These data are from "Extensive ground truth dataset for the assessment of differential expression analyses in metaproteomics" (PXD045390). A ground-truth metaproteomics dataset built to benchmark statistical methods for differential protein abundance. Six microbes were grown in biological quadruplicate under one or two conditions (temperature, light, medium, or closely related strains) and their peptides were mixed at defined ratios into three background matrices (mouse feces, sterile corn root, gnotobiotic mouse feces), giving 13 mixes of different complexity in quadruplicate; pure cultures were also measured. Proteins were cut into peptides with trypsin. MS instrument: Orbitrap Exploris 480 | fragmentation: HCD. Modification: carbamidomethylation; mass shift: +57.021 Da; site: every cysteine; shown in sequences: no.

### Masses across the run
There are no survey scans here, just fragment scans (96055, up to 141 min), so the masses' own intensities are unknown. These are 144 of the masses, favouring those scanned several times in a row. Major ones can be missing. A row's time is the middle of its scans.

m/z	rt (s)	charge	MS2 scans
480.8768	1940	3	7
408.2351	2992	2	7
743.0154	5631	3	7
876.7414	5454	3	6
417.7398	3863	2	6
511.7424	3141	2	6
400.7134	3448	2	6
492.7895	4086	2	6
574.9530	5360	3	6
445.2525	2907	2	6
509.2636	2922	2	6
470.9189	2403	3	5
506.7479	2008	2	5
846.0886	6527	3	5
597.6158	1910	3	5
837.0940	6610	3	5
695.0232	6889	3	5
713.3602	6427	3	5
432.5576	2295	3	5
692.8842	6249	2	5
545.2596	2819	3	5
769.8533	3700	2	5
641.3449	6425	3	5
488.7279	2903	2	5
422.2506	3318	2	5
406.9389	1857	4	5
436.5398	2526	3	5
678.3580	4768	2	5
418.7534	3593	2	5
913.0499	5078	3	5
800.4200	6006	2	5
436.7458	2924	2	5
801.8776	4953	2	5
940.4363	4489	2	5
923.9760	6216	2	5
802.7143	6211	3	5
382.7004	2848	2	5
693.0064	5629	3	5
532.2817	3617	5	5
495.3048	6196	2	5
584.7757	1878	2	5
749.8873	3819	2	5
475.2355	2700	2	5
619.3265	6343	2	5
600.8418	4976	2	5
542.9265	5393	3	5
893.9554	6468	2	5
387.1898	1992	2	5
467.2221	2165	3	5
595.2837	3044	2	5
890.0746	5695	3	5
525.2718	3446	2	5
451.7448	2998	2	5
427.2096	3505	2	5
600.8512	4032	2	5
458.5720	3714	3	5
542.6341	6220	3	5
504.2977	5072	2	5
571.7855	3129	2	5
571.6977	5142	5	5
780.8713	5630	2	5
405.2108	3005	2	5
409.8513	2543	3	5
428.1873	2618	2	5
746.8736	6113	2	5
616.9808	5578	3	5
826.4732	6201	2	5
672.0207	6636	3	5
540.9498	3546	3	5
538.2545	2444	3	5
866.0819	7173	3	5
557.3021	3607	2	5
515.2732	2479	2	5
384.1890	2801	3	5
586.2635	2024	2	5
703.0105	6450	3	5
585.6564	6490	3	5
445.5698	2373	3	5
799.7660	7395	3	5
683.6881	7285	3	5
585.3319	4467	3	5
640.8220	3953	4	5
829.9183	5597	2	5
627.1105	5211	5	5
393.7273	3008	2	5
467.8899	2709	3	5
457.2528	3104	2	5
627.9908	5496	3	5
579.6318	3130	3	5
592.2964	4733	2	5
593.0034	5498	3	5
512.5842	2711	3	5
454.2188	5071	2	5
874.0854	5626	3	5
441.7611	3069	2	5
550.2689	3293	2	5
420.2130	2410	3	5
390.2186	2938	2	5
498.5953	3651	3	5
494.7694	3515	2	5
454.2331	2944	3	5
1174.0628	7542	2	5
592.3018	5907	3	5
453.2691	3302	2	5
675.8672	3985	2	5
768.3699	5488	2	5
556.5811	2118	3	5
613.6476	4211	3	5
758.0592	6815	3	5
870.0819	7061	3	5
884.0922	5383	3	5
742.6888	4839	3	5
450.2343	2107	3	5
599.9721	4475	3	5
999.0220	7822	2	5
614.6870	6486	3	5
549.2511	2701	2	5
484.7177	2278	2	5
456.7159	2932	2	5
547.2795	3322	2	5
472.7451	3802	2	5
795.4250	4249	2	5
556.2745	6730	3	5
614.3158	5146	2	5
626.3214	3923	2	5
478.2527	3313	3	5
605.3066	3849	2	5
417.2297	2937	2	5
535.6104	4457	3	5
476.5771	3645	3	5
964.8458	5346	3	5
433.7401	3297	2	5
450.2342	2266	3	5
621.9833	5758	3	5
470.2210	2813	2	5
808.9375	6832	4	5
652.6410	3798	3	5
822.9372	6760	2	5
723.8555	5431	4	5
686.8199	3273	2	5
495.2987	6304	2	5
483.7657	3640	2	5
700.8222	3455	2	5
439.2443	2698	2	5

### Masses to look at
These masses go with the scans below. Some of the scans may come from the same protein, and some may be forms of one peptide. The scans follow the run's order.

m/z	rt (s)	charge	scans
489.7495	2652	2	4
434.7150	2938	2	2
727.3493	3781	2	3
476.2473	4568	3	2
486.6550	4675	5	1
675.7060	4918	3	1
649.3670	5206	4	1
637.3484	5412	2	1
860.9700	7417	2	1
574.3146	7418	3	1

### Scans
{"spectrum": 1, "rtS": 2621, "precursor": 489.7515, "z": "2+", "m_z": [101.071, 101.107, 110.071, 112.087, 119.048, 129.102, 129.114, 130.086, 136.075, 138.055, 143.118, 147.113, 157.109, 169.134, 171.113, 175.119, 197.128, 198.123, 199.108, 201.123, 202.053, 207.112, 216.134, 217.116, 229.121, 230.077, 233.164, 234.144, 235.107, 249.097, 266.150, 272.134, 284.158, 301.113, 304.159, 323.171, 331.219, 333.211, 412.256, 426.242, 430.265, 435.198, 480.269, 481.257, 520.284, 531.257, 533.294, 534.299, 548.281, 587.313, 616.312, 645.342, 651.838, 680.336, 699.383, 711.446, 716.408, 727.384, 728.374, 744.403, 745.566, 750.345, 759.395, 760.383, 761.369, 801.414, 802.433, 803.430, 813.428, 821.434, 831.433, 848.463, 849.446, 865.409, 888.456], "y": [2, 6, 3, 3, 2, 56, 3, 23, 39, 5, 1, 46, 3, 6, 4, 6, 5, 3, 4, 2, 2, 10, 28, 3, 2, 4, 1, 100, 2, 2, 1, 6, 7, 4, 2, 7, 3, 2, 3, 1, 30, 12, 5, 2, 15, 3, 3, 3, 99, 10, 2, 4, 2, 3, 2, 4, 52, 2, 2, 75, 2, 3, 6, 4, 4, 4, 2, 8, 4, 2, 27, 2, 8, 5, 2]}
Best match: not identified
Part of the spectrum fits: RDYIPVSK [z=2] - y1 147.113, y2 234.144, b2 272.134, y3 333.211, y4 430.265, b3 435.198, b4 548.281, b6 744.403, b7 831.433

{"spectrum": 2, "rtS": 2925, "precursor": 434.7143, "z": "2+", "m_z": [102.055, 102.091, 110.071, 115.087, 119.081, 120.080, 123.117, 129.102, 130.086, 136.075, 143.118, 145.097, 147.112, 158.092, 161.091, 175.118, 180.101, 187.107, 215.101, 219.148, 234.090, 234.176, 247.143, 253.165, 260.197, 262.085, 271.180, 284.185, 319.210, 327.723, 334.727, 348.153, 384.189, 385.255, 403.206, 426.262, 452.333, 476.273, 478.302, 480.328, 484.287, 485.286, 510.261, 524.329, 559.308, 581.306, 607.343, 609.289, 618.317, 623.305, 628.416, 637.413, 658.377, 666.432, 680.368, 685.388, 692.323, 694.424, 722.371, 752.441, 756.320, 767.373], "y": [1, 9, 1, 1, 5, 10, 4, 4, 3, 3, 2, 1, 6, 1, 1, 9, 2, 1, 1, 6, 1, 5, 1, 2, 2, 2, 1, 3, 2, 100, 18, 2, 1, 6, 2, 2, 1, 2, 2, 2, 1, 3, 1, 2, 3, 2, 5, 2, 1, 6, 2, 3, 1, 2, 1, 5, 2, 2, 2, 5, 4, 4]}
Best match: TCEAFIK
ID confidence: 0.90
Protein: DUF3830 family protein (RL4488, Q1MAR4, Rhizobium johnstonii)
Annotated peaks:
y1 147.112
y2 260.197
y4 478.302
y5 607.343
y6 767.373
y6^2 384.189
b2 262.085
y1-H2O 129.102
y1-NH3 130.086
a2 234.090
immonium E 102.055
immonium F 120.080

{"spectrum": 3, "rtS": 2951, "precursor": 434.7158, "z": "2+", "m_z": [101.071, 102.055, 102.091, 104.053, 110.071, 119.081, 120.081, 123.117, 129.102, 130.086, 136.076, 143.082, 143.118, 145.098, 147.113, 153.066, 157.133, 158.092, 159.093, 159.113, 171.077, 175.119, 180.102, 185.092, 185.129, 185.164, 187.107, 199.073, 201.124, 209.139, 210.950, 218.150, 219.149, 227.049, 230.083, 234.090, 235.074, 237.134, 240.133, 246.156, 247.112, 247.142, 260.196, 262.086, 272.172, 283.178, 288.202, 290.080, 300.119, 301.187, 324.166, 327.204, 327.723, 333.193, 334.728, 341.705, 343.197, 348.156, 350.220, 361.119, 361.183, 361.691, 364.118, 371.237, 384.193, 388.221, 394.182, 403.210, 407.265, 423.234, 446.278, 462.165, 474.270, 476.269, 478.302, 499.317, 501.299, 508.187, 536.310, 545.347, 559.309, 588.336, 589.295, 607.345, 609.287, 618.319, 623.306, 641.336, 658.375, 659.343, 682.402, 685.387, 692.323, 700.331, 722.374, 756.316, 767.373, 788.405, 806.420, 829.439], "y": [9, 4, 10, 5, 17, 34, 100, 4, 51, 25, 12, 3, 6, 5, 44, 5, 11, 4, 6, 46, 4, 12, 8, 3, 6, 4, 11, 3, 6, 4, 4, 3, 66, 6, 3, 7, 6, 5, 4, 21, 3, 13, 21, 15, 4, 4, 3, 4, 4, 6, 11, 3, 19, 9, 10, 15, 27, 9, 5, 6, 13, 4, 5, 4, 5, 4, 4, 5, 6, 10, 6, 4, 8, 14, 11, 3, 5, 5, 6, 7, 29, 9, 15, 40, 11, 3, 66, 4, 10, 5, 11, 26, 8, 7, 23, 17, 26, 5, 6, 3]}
Same precursor as scan 2 and at about the same time. The peaks in common include that scan's b2, y1, y2, y4, y5, y6 and y6^2.
Best match: TCEAFIK
ID confidence: 0.99
Protein: DUF3830 family protein (RL4488, Q1MAR4, Rhizobium johnstonii)
Annotated peaks:
y1 147.113
y2 260.196
y3 407.265
y4 478.302
y5 607.345
y6 767.373
y6^2 384.193
b2 262.086
b4 462.165
y1-H2O 129.102
y1-NH3 130.086
a2 234.090
int(EAF) 348.156
int(CEA) 361.119
int(CEAF) 508.187
immonium E 102.055
immonium F 120.081

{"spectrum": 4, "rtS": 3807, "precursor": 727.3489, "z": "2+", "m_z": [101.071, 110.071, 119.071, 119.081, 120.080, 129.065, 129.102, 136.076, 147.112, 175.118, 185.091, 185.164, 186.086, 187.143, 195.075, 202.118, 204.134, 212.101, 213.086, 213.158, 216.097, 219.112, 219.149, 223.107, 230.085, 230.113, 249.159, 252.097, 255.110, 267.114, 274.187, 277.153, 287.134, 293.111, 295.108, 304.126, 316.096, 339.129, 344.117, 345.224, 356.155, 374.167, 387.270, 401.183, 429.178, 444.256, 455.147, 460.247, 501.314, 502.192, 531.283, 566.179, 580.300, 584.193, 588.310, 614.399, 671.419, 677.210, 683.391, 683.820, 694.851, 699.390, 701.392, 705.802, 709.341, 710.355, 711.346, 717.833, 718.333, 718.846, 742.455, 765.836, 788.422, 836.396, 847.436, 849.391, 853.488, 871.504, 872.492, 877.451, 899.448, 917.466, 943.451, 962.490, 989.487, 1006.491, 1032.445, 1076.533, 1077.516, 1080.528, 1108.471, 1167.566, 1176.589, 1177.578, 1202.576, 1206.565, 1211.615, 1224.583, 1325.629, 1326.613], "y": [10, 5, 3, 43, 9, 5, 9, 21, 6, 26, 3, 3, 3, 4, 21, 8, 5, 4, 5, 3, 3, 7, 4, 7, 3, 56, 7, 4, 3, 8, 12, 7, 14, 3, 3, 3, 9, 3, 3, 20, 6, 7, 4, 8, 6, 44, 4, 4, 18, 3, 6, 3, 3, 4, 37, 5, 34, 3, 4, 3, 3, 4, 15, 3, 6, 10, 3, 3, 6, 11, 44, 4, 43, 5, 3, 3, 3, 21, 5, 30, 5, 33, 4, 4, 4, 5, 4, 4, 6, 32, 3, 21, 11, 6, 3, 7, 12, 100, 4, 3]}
Best match: TQGSYESLGADGIR
ID confidence: 0.99
Protein: Conserved hypothetical hexapeptide repeat protein (pRL120540, Q1M3S5, Rhizobium johnstonii)
Annotated peaks:
y1 175.118
y3 345.224
y4 460.247
y5 531.283
y6 588.310
y7 701.392
y8 788.422
y9 917.466
y10 1080.528
y11 1167.566
y12 1224.583
b2 230.113
b3 287.134
b4 374.167
y9-H2O 899.448
y12-H2O 1206.565
b2-H2O 212.101
b2-NH3 213.086
b4-H2O 356.155
a2 202.118
int(GA) 129.065
int(QG) 186.086
int(YE) 293.111
immonium Q 101.071
immonium Y 136.076

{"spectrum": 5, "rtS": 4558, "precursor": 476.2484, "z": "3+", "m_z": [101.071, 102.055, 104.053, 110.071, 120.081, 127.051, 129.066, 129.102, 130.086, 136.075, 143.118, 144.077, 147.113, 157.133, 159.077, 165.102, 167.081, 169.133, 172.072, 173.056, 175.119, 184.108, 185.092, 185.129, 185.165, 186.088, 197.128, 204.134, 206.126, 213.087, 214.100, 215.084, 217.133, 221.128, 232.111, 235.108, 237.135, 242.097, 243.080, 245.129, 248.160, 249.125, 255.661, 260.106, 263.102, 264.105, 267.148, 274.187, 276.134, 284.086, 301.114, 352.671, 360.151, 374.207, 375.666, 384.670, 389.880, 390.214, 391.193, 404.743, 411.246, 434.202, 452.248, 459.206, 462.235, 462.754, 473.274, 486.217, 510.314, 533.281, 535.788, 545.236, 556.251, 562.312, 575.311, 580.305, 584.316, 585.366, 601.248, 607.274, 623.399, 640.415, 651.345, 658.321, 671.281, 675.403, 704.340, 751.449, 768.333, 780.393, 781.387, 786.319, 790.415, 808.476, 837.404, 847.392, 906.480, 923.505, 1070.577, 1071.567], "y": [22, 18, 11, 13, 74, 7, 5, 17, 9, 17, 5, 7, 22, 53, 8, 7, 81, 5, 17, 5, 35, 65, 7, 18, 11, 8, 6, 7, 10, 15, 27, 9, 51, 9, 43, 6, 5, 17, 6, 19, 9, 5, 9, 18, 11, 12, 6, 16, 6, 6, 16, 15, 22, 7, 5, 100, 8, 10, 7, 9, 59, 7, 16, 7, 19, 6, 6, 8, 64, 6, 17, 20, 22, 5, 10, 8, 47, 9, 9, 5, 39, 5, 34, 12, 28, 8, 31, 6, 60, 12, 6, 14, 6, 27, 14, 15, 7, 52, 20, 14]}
Best match: QMPFDGQIVHVR
ID confidence: 0.99
Protein: DUF3830 family protein (RL4488, Q1MAR4, Rhizobium johnstonii)
Annotated peaks:
y1 175.119
y2 274.187
y3 411.246
y3^2 206.126
y4 510.314
y4^2 255.661
y5 623.399
y6 751.449
y7 808.476
y7^2 404.743
y8 923.505
y9 1070.577
y9^2 535.788
y10^2 584.316
y10^3 389.880
b2 260.106
y8-NH3 906.480
y10-H2O^2 575.311
b2-H2O 242.097
b2-NH3 243.080
b4-H2O 486.217
b5-H2O 601.248
b7-H2O 786.319
a1 101.071
a2 232.111
int(DGQ) 301.114
int(PFDGQ) 545.236
int(PFDGQI) 658.321
immonium M 104.053
immonium H 110.071
immonium F 120.081
y10^3 iso1 390.214

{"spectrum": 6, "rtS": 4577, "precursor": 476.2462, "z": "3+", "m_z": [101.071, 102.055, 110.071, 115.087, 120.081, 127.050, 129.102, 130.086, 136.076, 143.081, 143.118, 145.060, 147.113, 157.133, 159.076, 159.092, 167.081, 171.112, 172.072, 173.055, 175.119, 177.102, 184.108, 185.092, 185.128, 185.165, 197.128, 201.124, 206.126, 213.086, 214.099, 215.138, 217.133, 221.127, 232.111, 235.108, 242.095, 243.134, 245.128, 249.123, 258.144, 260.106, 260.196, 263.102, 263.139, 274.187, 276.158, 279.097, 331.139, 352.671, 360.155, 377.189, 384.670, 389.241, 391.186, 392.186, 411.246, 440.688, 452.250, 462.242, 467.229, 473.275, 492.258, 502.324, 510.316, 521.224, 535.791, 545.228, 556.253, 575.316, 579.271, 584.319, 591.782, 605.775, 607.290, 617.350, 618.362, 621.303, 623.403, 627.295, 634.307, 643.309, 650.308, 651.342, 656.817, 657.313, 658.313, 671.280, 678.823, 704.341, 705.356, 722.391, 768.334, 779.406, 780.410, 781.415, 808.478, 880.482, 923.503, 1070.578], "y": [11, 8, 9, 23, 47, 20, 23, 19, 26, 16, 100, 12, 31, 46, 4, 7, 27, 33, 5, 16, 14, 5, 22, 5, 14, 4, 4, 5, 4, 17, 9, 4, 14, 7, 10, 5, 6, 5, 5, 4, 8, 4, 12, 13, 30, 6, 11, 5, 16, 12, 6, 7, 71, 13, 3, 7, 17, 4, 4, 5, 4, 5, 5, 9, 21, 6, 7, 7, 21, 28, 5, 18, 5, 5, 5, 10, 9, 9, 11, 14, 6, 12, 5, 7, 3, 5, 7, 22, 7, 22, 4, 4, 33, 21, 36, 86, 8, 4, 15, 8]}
The same precursor as scan 5 and at about the same time. Recurring here: that scan's y3^2, y4, y5, y7, y8, y9, y9^2 and y10^2.
Best match: QMPFDGQIVHVR
ID confidence: 0.99
Protein: DUF3830 family protein (RL4488, Q1MAR4, Rhizobium johnstonii)
Annotated peaks:
y1 175.119
y2 274.187
y3 411.246
y3^2 206.126
y4 510.316
y5 623.403
y7 808.478
y8 923.503
y9 1070.578
y9^2 535.791
y10^2 584.319
b2 260.106
y10-H2O^2 575.316
b2-H2O 242.095
a1 101.071
a2 232.111
immonium H 110.071
immonium F 120.081

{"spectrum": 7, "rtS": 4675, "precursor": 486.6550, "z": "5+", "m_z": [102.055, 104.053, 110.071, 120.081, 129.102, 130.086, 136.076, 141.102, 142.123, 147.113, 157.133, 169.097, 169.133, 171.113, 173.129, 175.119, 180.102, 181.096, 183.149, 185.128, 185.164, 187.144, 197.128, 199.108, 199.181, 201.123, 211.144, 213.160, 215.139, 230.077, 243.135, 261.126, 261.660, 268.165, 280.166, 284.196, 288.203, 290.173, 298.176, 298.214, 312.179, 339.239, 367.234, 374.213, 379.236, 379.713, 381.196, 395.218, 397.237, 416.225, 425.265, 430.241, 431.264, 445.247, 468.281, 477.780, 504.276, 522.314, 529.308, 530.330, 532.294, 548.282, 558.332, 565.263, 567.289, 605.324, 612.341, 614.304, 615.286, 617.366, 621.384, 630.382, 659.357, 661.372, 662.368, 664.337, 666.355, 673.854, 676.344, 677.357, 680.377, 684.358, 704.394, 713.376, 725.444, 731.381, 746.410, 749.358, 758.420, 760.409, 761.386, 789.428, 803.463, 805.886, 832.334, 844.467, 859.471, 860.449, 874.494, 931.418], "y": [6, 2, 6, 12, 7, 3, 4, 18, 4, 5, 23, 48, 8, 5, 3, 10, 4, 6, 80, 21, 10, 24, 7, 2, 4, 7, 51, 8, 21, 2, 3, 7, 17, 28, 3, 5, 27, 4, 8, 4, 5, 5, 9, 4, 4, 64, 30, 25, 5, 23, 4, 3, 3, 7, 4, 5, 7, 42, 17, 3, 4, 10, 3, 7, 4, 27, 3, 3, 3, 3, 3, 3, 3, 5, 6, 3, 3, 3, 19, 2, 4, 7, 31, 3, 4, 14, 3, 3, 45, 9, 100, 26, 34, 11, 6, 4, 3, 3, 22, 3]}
Best match: IASHASIVGFNHGFGDPTVPIHR
ID confidence: 0.90
Protein: Conserved hypothetical hexapeptide repeat protein (pRL120540, Q1M3S5, Rhizobium johnstonii)
Annotated peaks:
y1 175.119
y2 312.179
y3 425.265
y4 522.314
y4^2 261.660
y5 621.384
b2 185.128
b6 567.289
b7 680.377
b16^2 805.886
b7-H2O 662.368
a2 157.133
immonium H 110.071
immonium F 120.081

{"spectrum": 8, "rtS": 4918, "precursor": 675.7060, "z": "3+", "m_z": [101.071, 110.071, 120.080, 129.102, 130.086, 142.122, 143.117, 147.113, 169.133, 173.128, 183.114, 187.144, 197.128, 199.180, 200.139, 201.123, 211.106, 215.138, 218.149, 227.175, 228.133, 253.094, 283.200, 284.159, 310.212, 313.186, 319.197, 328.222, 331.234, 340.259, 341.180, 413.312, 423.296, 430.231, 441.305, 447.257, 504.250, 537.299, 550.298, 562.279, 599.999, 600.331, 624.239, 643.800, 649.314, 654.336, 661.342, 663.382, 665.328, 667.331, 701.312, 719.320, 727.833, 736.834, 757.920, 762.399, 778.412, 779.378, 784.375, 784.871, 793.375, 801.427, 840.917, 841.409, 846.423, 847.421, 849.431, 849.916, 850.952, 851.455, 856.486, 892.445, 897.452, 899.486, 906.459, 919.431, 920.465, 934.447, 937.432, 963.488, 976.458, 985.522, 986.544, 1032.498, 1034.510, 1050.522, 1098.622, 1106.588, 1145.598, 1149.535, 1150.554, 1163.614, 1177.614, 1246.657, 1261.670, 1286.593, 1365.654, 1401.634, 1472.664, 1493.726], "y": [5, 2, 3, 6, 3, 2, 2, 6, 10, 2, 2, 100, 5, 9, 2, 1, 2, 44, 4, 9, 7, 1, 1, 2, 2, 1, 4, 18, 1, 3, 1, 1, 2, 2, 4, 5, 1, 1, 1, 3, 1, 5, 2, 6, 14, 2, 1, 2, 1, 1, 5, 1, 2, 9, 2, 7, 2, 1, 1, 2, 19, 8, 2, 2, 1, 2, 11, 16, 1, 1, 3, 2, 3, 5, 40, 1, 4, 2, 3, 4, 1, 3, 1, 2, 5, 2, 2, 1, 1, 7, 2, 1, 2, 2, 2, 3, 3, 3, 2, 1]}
Best match: INPVSGPVYIEGAKPGDALK
ID confidence: 0.85
Competing matches: another sequence or form (0.15)
Protein: Formamidase (pRL110447, Q1M5T9, Rhizobium johnstonii)
Annotated peaks:
y1 147.113
y3 331.234
y6 600.331
y9 856.486
y10 985.522
y11 1098.622
y12 1261.670
y15^2 757.920
y16^2 801.427
y17^2 850.952
y18^2 899.486
b2 228.133
y1-H2O 129.102
y1-NH3 130.086
b2-NH3 211.106
b6-H2O 550.298
a2 200.139
y17^2 iso1 851.455
Further peaks fit a co-eluting peptide: TILLLADHDNASLSDQTAK [z=3] - b2 215.138, y2 218.149, y3 319.197, b3 328.222, b4 441.305, y4 447.257, y5 562.279, y6 649.314, y7 762.399, y8 849.431, y9 920.465, y10 1034.510, y11 1149.535, b11 1177.614, y12 1286.593, y14 1472.664

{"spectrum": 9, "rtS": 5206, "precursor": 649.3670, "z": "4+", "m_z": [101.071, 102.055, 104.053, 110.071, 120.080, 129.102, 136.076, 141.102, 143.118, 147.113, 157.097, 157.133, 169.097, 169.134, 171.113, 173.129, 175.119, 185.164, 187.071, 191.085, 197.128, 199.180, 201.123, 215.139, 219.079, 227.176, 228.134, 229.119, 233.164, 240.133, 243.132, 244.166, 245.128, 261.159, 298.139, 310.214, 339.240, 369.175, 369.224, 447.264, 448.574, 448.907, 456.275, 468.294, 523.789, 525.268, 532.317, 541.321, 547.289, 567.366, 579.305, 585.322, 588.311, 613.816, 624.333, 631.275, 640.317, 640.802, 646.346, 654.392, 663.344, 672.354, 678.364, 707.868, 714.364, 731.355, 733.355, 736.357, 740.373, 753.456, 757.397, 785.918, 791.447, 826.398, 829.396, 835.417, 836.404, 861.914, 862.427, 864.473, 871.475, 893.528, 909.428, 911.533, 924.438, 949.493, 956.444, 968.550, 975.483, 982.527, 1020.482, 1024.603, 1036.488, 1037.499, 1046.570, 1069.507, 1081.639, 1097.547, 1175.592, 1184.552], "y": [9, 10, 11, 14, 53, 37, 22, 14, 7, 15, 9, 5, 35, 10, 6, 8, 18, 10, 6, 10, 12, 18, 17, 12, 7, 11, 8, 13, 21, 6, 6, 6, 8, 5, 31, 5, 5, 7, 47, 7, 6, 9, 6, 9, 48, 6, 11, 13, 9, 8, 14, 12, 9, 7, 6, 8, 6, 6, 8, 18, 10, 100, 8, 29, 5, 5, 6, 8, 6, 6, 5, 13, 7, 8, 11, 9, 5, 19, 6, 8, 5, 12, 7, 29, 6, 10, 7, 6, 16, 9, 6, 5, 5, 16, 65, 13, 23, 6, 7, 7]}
Best match: VPLKPFAGTIGVAPAEPGTHSVVPPR
ID confidence: 0.99
Protein: Formamidase (pRL110447, Q1M5T9, Rhizobium johnstonii)
Annotated peaks:
y1 175.119
y3 369.224
y4 468.294
y5 567.366
y6 654.392
y7 791.447
y10 1046.570
y10^2 523.789
y11^2 588.311
y13^2 672.354
y13^3 448.574
y14^2 707.868
y15^2 757.397
y16^2 785.918
b2 197.128
b3 310.214
b7 753.456
b9 911.533
b9^2 456.275
b10 1024.603
b11 1081.639
b11^2 541.321
y11-H2O^2 579.305
y13-H2O^2 663.344
b9-H2O 893.528
b9-H2O^2 447.264
b11-H2O^2 532.317
a2 169.134
int(GV-CO) 129.102
int(AP-CO) 141.102
int(IG-CO) 143.118
int(GV) 157.097
int(AP) 169.097
int(IG) 171.113
int(TI) 215.139
int(GVA) 228.134
int(APA) 240.133
int(PF) 245.128
int(PAE) 298.139
int(PLK) 339.240
int(APAE) 369.175
immonium E 102.055
immonium H 110.071
immonium F 120.080
y13^3 iso1 448.907

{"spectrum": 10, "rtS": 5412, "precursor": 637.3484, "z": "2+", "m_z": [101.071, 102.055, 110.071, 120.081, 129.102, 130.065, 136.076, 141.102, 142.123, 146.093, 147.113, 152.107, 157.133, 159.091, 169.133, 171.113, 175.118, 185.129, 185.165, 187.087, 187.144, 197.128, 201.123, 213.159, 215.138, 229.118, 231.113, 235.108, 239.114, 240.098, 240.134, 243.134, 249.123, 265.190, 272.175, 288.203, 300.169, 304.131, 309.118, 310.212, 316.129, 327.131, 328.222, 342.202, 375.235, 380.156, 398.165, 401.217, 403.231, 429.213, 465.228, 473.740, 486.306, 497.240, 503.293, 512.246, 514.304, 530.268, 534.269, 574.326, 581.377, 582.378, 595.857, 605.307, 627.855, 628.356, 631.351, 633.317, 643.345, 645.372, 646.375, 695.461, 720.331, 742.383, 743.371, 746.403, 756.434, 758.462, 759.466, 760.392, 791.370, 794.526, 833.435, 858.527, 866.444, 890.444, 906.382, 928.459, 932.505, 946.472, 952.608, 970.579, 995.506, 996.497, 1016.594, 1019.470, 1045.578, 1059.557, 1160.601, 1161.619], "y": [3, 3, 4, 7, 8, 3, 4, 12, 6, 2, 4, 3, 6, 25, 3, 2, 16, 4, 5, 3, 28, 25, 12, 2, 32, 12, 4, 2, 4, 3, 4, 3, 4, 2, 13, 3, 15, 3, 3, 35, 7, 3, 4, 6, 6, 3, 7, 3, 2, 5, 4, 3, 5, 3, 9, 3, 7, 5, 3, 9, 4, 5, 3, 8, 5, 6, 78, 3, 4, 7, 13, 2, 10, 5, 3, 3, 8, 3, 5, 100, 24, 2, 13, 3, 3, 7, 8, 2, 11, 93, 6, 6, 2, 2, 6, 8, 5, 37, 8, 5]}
Best match: LTLWEGAQSIR
ID confidence: 0.99
Protein: DUF3830 family protein (RL4488, Q1MAR4, Rhizobium johnstonii)
Annotated peaks:
y1 175.118
y2 288.203
y3 375.235
y4 503.293
y5 574.326
y6 631.351
y7 760.392
y8 946.472
y8^2 473.740
y9 1059.557
y10 1160.601
b2 215.138
b3 328.222
b4 514.304
b5 643.345
y7-H2O 742.383
y7-NH3 743.371
y8-H2O 928.459
y8-NH3^2 465.228
b2-H2O 197.128
b3-H2O 310.212
a2 187.144
a4 486.306
int(SI) 201.123
int(LW-CO) 272.175
int(LW) 300.169
int(WE) 316.129
int(TLW) 401.217
int(LWE) 429.213
immonium Q 101.071
immonium E 102.055
immonium W 159.091
Further peaks fit a co-eluting peptide: VKECSMGNLVADAMLDR [z=3] - y3 403.231, y4 534.269, y5 605.307, y6 720.331, y7 791.370, y8 890.444, b8 906.382

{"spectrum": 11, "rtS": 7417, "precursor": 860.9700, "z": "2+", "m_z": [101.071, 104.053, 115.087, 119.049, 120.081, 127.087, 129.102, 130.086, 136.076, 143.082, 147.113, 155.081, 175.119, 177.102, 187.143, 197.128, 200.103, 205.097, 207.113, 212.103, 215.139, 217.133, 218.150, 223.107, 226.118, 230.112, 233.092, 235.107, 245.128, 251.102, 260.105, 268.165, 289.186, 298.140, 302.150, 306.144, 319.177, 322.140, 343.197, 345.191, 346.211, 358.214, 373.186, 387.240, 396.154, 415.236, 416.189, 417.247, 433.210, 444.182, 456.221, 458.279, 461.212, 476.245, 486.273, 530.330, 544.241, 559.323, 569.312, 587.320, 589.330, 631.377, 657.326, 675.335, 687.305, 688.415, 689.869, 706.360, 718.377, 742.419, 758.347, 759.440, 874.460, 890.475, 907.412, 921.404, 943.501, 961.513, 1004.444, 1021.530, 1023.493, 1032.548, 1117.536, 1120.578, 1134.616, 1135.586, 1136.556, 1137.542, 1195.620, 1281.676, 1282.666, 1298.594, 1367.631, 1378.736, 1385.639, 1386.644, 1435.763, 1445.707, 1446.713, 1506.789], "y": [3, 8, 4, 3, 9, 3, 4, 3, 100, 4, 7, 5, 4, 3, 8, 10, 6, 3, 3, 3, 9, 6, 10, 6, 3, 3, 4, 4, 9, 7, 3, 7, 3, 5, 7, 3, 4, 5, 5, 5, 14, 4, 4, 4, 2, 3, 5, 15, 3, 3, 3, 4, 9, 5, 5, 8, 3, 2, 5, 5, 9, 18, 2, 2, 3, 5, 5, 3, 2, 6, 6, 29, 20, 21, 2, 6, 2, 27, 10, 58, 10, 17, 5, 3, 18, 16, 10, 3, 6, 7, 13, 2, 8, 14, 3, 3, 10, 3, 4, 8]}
Best match: ITAGPFIFDAVLETAR
ID confidence: 0.99
Protein: DUF3830 family protein (RL4488, Q1MAR4, Rhizobium johnstonii)
Annotated peaks:
y1 175.119
y4 476.245
y5 589.330
y7 759.440
y8 874.460
y9 1021.530
y10 1134.616
y11 1281.676
y12 1378.736
y12^2 689.869
y13 1435.763
y13^2 718.377
y14 1506.789
b2 215.139
b4 343.197
b6 587.320
b2-H2O 197.128
b3-H2O 268.165
b6-H2O 569.312
a2 187.143
a6 559.323
int(TAG-H2O) 212.103
int(AGP) 226.118
int(TAG) 230.112
int(GPF) 302.150
int(PFI) 358.214
int(AGPF) 373.186
int(GPFI) 415.236
int(FDAV) 433.210
immonium F 120.081
Further peaks fit a co-eluting peptide: AAGFNPEAYTLYSYAAMQTIAGAAK [z=3] - b2 143.082, y1 147.113, b3 200.103, y2 218.150, y3 289.186, y4 346.211, y5 417.247, b5 461.212, y6 530.330, y7 631.377, b7 687.305, b8 758.347, y9 890.475, b9 921.404, y10 961.513, y11 1032.548, y12 1195.620, b13 1385.639, y14 1445.707

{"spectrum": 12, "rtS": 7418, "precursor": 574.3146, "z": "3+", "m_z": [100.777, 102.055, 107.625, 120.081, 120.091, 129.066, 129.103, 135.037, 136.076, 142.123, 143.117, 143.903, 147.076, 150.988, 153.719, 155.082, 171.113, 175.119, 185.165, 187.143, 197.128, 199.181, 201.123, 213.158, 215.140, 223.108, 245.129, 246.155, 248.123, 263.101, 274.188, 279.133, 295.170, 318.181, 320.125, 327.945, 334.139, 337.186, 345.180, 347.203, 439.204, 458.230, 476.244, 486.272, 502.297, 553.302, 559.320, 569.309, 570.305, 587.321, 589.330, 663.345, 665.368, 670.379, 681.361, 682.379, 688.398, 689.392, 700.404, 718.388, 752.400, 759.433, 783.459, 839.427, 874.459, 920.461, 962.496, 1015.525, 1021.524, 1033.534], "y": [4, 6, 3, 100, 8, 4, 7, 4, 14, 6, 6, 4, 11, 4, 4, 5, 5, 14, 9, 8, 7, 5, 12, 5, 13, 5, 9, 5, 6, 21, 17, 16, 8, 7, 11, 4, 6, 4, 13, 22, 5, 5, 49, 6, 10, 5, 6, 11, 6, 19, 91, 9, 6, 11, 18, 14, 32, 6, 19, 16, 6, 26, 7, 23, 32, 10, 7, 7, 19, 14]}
Same neutral mass as scan 11, in a different charge state and at about the same time. Recurring here: scan 11's b6, y1, y4, y5, y7, y8, y9 and y13^2.
Best match: ITAGPFIFDAVLETAR
ID confidence: 0.99
Protein: DUF3830 family protein (RL4488, Q1MAR4, Rhizobium johnstonii)
Annotated peaks:
y1 175.119
y2 246.155
y3 347.203
y4 476.244
y5 589.330
y5^2 295.170
y6 688.398
y7 759.433
y8 874.459
y9 1021.524
y13^2 718.388
b2 215.140
b6 587.321
b7 700.404
b9 962.496
b10 1033.534
y4-H2O 458.230
y6-H2O 670.379
y12-NH3^2 681.361
b2-H2O 197.128
b6-H2O 569.309
b10-H2O 1015.525
a2 187.143
a6 559.320
int(AG) 129.066
int(AV-CO) 143.117
int(GP) 155.082
int(AV) 171.113
int(VL-CO) 185.165
int(VL) 213.158
int(PF) 245.129
int(FD) 263.101
int(FDA) 334.139
immonium E 102.055
immonium F 120.081

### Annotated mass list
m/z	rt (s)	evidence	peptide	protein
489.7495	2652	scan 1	unassigned	-
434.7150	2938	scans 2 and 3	TCEAFIK	DUF3830 family protein (Q1MAR4)
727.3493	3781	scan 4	TQGSYESLGADGIR	Conserved hypothetical hexapeptide repeat protein (Q1M3S5)
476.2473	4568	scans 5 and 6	QMPFDGQIVHVR	DUF3830 family protein (Q1MAR4)
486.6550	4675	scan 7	IASHASIVGFNHGFGDPTVPIHR	Conserved hypothetical hexapeptide repeat protein (Q1M3S5)
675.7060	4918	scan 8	INPVSGPVYIEGAKPGDALK	Formamidase (Q1M5T9)
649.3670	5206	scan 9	VPLKPFAGTIGVAPAEPGTHSVVPPR	Formamidase (Q1M5T9)
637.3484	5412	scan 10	LTLWEGAQSIR	DUF3830 family protein (Q1MAR4)
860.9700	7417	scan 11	ITAGPFIFDAVLETAR	DUF3830 family protein (Q1MAR4)
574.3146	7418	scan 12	ITAGPFIFDAVLETAR	DUF3830 family protein (Q1MAR4)

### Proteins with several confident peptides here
- Scans 2, 3, 5, 6, 10, 11 and 12: 4 peptides of DUF3830 family protein (RL4488, Q1MAR4, Rhizobium johnstonii). These scans cover residues 5-20, 24-42 and 122-132 of its 137 residues.
- Scans 4 and 7: 2 peptides of Conserved hypothetical hexapeptide repeat protein (pRL120540, Q1M3S5, Rhizobium johnstonii). These scans cover residues 113-135 and 232-245 of its 550 residues.
- Scans 8 and 9: 2 peptides of Formamidase (pRL110447, Q1M5T9, Rhizobium johnstonii). These scans cover residues 63-82 and 135-160 of its 314 residues.